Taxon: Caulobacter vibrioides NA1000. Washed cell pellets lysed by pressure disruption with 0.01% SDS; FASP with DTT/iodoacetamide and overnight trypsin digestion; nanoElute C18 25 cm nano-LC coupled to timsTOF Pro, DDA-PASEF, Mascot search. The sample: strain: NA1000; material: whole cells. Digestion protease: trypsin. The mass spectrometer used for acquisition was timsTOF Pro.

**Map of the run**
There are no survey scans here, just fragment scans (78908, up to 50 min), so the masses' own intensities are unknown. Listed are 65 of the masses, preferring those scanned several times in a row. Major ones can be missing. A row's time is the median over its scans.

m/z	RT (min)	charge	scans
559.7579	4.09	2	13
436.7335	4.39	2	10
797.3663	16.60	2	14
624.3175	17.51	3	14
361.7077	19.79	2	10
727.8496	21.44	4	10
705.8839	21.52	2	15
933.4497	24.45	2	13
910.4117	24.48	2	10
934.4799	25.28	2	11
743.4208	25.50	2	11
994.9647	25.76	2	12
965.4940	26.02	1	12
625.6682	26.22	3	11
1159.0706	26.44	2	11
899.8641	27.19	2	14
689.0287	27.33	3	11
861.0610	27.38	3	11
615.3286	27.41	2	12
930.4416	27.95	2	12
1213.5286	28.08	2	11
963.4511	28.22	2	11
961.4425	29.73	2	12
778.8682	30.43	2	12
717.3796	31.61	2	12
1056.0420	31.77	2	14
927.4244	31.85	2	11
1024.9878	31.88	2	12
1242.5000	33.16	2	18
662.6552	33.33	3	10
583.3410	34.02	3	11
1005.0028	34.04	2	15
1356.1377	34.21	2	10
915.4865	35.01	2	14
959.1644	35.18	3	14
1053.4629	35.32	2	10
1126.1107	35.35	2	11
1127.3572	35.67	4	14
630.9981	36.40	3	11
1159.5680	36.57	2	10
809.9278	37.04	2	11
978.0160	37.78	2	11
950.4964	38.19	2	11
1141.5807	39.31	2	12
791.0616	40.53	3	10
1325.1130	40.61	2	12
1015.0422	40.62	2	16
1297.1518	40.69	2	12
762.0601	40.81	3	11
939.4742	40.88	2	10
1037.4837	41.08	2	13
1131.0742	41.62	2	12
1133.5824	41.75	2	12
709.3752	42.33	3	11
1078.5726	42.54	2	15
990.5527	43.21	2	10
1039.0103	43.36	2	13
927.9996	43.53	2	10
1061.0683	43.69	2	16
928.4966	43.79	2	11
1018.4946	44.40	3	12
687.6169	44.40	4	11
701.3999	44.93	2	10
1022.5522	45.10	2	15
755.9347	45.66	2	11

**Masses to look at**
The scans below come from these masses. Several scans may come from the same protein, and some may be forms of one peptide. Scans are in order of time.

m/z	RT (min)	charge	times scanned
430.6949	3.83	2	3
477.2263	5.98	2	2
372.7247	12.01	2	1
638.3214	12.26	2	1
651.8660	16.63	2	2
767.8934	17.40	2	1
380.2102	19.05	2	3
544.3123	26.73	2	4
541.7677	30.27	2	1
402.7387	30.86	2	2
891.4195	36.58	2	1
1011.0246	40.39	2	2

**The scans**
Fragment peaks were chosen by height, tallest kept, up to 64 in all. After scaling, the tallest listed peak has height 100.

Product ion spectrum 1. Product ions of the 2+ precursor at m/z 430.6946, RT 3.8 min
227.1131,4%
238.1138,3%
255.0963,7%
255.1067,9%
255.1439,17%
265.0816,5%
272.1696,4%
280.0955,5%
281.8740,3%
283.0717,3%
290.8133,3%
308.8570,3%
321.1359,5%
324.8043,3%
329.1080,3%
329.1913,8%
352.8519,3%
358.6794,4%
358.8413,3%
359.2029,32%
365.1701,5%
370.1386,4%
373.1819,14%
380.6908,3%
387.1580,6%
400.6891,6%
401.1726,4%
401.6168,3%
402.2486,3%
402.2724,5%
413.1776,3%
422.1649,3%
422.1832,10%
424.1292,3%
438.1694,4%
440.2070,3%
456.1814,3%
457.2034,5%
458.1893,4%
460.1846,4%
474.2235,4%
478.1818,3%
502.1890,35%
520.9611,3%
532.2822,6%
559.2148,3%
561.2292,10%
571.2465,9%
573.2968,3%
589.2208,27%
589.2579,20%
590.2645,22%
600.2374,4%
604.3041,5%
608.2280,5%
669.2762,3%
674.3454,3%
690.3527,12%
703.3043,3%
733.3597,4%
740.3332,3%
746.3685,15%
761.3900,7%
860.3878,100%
Best match: DRDDSPR
Chance of being right: 0.99
Competing matches: none found
Protein: DEAD-box RNA helicase-like protein (CCNA_01546, A0A0H3C896)
Ion assignments:
255.1067	b2-NH3
255.1439	y2-NH3
272.1696	y2
359.2029	y3
370.1386	b3-NH3
373.1819	y6++
387.1580	b3
422.1832	p-NH3++
457.2034	y4-NH3
474.2235	y4
502.1890	b4
571.2465	y5-H2O
589.2208	b5
589.2579	y5
860.3878	p

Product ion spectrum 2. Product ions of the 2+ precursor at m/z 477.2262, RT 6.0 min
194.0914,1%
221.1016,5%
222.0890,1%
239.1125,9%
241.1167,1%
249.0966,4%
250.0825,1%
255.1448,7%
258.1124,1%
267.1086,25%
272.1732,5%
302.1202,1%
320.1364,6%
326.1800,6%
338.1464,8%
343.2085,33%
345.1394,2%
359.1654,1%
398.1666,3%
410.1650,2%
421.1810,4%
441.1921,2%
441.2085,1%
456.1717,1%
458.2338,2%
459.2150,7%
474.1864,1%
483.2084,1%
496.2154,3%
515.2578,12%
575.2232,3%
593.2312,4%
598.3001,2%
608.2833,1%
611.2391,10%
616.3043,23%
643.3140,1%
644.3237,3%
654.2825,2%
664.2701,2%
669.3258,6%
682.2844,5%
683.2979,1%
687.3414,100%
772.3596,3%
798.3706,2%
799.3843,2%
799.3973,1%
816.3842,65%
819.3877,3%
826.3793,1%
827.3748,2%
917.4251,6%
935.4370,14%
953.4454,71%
Best match: HEATGDAPR
Chance of being right: 0.99
Competing matches: none found
Protein: DEAD-box RNA helicase-like protein (CCNA_01546, A0A0H3C896)
Ion assignments:
239.1125	a2
249.0966	b2-H2O
255.1448	y2-NH3
267.1086	b2
272.1732	y2
320.1364	b3-H2O
326.1800	y3-NH3
338.1464	b3
343.2085	y3
345.1394	ATGD internal
421.1810	b4-H2O
441.2085	y4-NH3
458.2338	y4
496.2154	b5
515.2578	y5
593.2312	b6-H2O
598.3001	y6-H2O
611.2391	b6
616.3043	y6
654.2825	a7
664.2701	b7-H2O
669.3258	y7-H2O
682.2844	b7
687.3414	y7
798.3706	y8-H2O
816.3842	y8
953.4454	p

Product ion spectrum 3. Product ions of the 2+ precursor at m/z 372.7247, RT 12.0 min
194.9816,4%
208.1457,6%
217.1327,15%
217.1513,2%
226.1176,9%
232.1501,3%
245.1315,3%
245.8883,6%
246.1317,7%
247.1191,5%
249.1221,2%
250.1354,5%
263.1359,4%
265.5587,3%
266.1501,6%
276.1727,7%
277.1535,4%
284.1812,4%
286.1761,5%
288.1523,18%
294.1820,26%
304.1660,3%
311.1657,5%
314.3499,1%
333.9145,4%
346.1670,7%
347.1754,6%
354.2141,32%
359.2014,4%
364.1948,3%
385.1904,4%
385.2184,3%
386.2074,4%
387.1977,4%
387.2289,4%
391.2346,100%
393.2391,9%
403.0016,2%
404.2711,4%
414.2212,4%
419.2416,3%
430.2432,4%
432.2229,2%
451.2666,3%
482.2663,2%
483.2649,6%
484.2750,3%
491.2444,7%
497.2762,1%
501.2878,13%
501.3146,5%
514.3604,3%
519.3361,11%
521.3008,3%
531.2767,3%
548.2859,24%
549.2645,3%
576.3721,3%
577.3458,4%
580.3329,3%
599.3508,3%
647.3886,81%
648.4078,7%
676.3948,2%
Best match: PAGKPFK
Chance of being right: 0.70
Competing matches: something else [0.30]
Protein: DEAD-box RNA helicase-like protein (CCNA_01546, A0A0H3C896), if the peptide is right
Ion assignments:
217.1327	b5-H2O++
226.1176	b3
276.1727	y2-H2O
277.1535	y2-NH3
294.1820	y2
354.2141	b4
391.2346	y3
430.2432	GKPF internal
451.2666	b5
647.3886	y6

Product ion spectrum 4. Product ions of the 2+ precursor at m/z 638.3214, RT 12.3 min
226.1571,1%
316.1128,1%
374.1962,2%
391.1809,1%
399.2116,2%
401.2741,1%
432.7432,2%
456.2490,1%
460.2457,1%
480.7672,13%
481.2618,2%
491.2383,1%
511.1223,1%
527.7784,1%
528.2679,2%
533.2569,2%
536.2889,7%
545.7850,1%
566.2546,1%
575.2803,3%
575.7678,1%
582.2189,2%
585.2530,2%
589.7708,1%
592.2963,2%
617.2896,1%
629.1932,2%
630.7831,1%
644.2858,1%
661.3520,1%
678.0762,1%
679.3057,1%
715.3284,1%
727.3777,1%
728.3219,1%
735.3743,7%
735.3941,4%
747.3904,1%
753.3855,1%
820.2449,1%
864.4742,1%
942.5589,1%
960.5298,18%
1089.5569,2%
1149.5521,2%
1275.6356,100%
Best match: GEEPKGDYKPR
Chance of being right: 0.90
Competing matches: none found
Protein: DEAD-box RNA helicase-like protein (CCNA_01546, A0A0H3C896)
Ion assignments:
316.1128	b3
480.7672	y8++
536.2889	y9-H2O++
735.3743	y6
960.5298	y8
1089.5569	y9
1275.6356	p

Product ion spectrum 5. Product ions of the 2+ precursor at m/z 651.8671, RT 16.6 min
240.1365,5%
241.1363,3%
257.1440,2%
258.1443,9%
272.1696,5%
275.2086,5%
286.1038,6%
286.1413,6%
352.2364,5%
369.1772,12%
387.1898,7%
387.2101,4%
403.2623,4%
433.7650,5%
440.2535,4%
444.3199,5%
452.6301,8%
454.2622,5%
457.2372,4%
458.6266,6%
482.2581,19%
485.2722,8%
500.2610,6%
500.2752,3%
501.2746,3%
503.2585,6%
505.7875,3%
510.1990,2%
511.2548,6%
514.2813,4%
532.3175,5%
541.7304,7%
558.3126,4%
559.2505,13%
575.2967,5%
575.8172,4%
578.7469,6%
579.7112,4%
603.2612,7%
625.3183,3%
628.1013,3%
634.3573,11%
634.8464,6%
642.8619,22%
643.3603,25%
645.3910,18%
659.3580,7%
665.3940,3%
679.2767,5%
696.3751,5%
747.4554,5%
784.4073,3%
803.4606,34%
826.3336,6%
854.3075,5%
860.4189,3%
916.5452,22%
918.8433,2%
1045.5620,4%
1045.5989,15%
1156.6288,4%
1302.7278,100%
Best match: EKELGTLEAGKK
Chance of being right: 0.99
Competing matches: none found
Protein: Metal-dependent hydrolase (CCNA_00695, A0A0H3C7L1)
Ion assignments:
240.1365	b2-H2O
258.1443	b2
275.2086	y2
369.1772	b3-H2O
387.1898	b3
403.2623	y4
482.2581	b4-H2O
500.2752	b4
532.3175	y5
642.8619	p-H2O++
643.3603	p-NH3++
645.3910	y6
803.4606	y8
916.5452	y9
1045.5989	y10
1156.6288	b11
1302.7278	p

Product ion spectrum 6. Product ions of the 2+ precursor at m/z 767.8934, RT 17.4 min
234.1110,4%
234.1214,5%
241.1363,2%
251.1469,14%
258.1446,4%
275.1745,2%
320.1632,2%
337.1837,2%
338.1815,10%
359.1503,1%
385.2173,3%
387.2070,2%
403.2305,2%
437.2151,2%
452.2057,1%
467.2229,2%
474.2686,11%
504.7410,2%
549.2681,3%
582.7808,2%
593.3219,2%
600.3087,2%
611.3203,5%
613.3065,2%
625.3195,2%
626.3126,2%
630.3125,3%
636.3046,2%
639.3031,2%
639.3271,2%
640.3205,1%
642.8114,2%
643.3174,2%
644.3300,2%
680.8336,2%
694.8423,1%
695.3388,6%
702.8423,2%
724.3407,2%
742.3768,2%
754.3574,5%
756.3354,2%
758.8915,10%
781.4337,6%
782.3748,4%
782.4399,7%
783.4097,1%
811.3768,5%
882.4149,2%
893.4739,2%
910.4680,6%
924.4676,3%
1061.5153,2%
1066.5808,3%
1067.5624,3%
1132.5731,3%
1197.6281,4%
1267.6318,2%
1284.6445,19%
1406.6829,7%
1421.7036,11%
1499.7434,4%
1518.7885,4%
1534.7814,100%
Best match: LHEGYRWADFLK
Chance of being right: 0.90
Competing matches: none found
Protein: Metal-dependent hydrolase (CCNA_00695, A0A0H3C7L1)
Ion assignments:
251.1469	b2
437.2151	b4
593.3219	y5
642.8114	y10++
643.3174	y10++ isotope
694.8423	b11++
702.8423	y11-NH3++
758.8915	p-H2O++
1267.6318	y10-NH3
1284.6445	y10
1421.7036	y11
1534.7814	p

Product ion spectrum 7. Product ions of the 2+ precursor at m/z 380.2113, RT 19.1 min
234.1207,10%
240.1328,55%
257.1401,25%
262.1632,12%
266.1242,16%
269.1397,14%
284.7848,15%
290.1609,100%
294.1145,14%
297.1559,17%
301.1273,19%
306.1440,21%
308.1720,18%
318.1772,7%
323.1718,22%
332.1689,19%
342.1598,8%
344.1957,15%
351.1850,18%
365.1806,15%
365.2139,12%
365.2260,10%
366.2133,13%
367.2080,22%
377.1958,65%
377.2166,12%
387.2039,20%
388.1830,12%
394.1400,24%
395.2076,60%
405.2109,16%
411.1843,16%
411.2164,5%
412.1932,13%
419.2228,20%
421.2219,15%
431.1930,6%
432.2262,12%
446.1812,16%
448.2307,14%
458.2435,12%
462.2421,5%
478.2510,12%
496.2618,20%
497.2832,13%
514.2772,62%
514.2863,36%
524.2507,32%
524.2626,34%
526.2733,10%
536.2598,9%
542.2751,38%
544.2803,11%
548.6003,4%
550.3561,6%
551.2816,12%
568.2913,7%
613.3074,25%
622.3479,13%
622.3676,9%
Best match: HGLSFAK
Chance of being right: 0.85
Competing matches: something else [0.15]
Protein: MarR-family transcriptional regulator (CCNA_01271, A0A0H3C6Y2)
Ion assignments:
290.1609	b3-H2O
306.1440	SFA internal
308.1720	b3
365.2139	y3
367.2080	a4
377.1958	b4-H2O
395.2076	b4
405.2109	GLSF internal
514.2772	a5
524.2626	b5-H2O
542.2751	b5
613.3074	b6
622.3479	y6

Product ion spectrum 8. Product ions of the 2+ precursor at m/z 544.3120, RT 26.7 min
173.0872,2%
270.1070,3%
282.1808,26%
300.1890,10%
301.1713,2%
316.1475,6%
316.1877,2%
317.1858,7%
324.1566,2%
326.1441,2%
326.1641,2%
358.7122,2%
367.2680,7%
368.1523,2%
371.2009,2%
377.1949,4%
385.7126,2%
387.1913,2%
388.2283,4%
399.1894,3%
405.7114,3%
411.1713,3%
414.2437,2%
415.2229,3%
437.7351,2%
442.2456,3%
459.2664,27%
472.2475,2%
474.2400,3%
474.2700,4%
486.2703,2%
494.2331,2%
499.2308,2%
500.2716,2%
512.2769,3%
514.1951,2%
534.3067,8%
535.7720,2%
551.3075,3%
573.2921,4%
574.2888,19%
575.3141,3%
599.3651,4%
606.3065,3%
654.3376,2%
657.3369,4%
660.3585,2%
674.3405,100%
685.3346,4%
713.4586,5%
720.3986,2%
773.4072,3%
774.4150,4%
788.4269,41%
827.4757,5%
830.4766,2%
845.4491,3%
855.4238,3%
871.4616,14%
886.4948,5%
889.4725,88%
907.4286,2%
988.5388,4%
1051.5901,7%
Best match: VVTLTDAAAAR
Chance of being right: 0.99
Competing matches: none found
Protein: HesB protein family (CCNA_01934, A0A0H3C942)
Ion assignments:
282.1808	b3-H2O
300.1890	b3
316.1877	TLT internal
371.2009	y4-NH3
385.7126	y8-H2O++
388.2283	y4
442.2456	y5-NH3
459.2664	y5
574.2888	y6
657.3369	y7-H2O
788.4269	y8
871.4616	y9-H2O
889.4725	y9
988.5388	y10
Likely also present: SDLVEAEVAR/2 at m/z 544.78, with b3 316.1475, y6 674.3405, y7 773.4072, y8 886.4948

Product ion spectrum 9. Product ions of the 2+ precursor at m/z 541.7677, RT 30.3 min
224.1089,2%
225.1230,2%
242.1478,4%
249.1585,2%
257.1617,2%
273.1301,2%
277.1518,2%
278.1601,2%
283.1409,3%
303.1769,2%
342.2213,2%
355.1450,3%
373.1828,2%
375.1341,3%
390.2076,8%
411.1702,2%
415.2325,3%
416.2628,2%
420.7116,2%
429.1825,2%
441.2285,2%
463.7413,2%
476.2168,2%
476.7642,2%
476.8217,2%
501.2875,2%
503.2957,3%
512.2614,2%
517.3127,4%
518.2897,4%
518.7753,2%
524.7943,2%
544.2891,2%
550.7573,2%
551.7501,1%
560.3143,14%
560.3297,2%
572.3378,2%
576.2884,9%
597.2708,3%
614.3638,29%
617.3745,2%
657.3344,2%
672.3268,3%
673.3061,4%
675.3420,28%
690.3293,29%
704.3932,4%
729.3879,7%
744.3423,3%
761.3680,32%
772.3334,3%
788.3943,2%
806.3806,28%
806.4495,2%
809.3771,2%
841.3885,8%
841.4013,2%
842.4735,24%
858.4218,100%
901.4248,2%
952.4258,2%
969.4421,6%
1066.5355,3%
Best match: LYMDGALGSR
Chance of being right: 0.95
Competing matches: none found
Protein: Metal-dependent hydrolase (CCNA_00695, A0A0H3C7L1)
Ion assignments:
242.1478	GAL internal
249.1585	a2
277.1518	b2
375.1341	MDGA internal
415.2325	y4-NH3
476.2168	y9-H2O++
503.2957	y5
560.3143	y6
657.3344	y7-H2O
675.3420	y7
806.3806	y8
952.4258	y9-NH3
969.4421	y9

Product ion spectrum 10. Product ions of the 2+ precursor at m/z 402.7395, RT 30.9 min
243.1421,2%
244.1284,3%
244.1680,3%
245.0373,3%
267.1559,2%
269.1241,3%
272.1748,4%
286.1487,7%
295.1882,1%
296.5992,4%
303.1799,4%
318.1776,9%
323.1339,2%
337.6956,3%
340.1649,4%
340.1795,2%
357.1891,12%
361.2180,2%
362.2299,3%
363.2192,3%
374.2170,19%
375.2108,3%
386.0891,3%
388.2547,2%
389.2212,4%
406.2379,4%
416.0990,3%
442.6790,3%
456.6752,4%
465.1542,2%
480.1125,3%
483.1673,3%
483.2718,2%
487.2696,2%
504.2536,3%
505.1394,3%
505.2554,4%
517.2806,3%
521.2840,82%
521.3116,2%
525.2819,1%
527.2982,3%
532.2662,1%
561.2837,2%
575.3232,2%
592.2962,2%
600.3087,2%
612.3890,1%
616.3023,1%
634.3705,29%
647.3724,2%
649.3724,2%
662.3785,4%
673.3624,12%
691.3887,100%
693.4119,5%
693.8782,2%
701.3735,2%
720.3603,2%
Best match: IGIFAQR
Chance of being right: 0.99
Competing matches: none found
Protein: TsaA-like domain-containing protein (CCNA_00119, A0A0H3C592)
Ion assignments:
286.1487	y2-NH3
303.1799	y2
357.1891	y3-NH3
374.2170	y3
389.2212	GIFA internal
504.2536	y4-NH3
521.2840	y4
634.3705	y5
691.3887	y6

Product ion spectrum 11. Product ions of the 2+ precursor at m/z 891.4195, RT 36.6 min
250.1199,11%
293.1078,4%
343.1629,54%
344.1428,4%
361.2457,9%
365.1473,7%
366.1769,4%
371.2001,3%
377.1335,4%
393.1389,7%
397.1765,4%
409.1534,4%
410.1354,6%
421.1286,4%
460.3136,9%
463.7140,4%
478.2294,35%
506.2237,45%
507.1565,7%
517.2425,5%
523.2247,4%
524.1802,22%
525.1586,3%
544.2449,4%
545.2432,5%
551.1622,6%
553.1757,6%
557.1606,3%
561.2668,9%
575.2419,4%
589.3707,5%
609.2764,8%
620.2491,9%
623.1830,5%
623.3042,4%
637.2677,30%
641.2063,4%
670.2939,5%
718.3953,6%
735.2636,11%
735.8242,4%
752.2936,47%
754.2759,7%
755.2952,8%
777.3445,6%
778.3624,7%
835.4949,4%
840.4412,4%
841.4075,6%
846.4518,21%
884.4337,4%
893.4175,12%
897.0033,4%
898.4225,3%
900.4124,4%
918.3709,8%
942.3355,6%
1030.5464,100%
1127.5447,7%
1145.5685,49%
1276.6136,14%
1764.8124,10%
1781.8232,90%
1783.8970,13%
Best match: IDNYMDPSGAEEVLTK
Chance of being right: 0.99
Competing matches: none found
Protein: Metal-dependent hydrolase (CCNA_00695, A0A0H3C7L1)
Ion assignments:
343.1629	b3
361.2457	y3
393.1389	DNY internal
409.1534	NYM internal
460.3136	y4
478.2294	a4
506.2237	b4
524.1802	DNYM internal
620.2491	b5-NH3
637.2677	b5
718.3953	y6
735.2636	b6-NH3
752.2936	b6
846.4518	y8
918.3709	b8-H2O
1030.5464	y10
1127.5447	y11-H2O
1145.5685	y11
1276.6136	y12
1781.8232	p

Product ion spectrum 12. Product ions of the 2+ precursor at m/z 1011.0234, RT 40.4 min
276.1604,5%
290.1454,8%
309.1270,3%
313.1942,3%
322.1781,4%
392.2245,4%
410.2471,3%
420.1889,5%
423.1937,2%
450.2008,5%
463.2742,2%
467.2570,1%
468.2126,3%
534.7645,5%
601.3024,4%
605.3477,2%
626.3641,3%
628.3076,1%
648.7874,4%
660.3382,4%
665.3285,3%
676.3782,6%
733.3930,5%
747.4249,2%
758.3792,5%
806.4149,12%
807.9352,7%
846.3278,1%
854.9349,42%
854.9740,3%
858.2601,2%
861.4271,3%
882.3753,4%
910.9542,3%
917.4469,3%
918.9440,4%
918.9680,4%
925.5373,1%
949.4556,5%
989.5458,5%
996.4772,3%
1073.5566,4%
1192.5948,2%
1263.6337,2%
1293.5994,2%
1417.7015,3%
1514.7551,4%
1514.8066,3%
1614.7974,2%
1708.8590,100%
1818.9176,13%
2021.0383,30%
Best match: LAQPPPPGALMSESLIEDR
Chance of being right: 0.99
Competing matches: none found
Protein: MazE-like antitoxin protein (CCNA_00885, A0A0H3C6J7)
Ion assignments:
290.1454	y2
392.2245	b4-H2O
410.2471	b4
806.4149	y15++
854.9349	y16++
861.4271	y7
918.9680	y17++
1192.5948	y10
1263.6337	y11
1417.7015	y13
1514.7551	y14
1708.8590	y16
1818.9176	y17-H2O
2021.0383	p

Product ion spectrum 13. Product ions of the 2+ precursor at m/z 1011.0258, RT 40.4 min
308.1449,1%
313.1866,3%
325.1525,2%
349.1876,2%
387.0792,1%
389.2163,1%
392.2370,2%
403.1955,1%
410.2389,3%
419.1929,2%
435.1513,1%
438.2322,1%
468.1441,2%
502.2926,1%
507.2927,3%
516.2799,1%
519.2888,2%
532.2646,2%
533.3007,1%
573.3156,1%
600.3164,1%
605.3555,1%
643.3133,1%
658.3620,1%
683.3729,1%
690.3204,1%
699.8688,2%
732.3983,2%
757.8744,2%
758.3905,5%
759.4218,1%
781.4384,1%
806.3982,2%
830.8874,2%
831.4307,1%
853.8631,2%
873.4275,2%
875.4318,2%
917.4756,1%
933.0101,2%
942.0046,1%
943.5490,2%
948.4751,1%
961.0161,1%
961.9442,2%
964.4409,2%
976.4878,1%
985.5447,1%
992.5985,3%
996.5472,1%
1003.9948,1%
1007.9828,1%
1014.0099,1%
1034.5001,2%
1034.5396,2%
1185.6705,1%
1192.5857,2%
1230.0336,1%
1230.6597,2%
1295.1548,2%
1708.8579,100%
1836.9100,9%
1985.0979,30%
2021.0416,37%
Same precursor as scan 12 and at about the same time. The peaks in common include scan 12's b4, y10, y15++ and y16.
Best match: LAQPPPPGALMSESLIEDR
Chance of being right: 0.99
Competing matches: none found
Protein: MazE-like antitoxin protein (CCNA_00885, A0A0H3C6J7)
Ion assignments:
313.1866	b3
349.1876	PPPG internal
389.2163	PPPP internal
392.2370	b4-H2O
410.2389	b4
419.1929	y3
435.1513	MSES internal
507.2927	b5
532.2646	y4
732.3983	y6
757.8744	y14++
806.3982	y15++
948.4751	y8
1192.5857	y10
1708.8579	y16
1836.9100	y17
2021.0416	p

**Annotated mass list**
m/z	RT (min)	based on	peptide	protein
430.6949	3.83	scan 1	DRDDSPR	DEAD-box RNA helicase-like protein (A0A0H3C896)
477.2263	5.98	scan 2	HEATGDAPR	DEAD-box RNA helicase-like protein (A0A0H3C896)
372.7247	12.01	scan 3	PAGKPFK (uncertain)	DEAD-box RNA helicase-like protein (A0A0H3C896), if the peptide is right
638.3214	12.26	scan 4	GEEPKGDYKPR	DEAD-box RNA helicase-like protein (A0A0H3C896)
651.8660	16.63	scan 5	EKELGTLEAGKK	Metal-dependent hydrolase (A0A0H3C7L1)
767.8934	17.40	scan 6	LHEGYRWADFLK	Metal-dependent hydrolase (A0A0H3C7L1)
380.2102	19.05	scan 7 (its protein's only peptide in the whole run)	HGLSFAK	MarR-family transcriptional regulator (A0A0H3C6Y2) (rests on one peptide)
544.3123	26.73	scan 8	VVTLTDAAAAR	HesB protein family (A0A0H3C942)
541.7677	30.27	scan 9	LYMDGALGSR	Metal-dependent hydrolase (A0A0H3C7L1)
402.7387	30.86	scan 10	IGIFAQR	TsaA-like domain-containing protein (A0A0H3C592)
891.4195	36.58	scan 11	IDNYMDPSGAEEVLTK	Metal-dependent hydrolase (A0A0H3C7L1)
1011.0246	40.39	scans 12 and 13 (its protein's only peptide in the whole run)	LAQPPPPGALMSESLIEDR	MazE-like antitoxin protein (A0A0H3C6J7) (rests on one peptide)

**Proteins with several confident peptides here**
- Scans 1, 2 and 4: 3 peptides of DEAD-box RNA helicase-like protein (CCNA_01546, A0A0H3C896). These scans cover residues 579-585, 618-628 and 657-665 of its 741 residues. Scan 3 may belong here too.
- Scans 5, 6, 9 and 11: 4 peptides of Metal-dependent hydrolase (CCNA_00695, A0A0H3C7L1). These scans cover residues 266-281, 298-307, 421-432 and 497-508 of its 544 residues.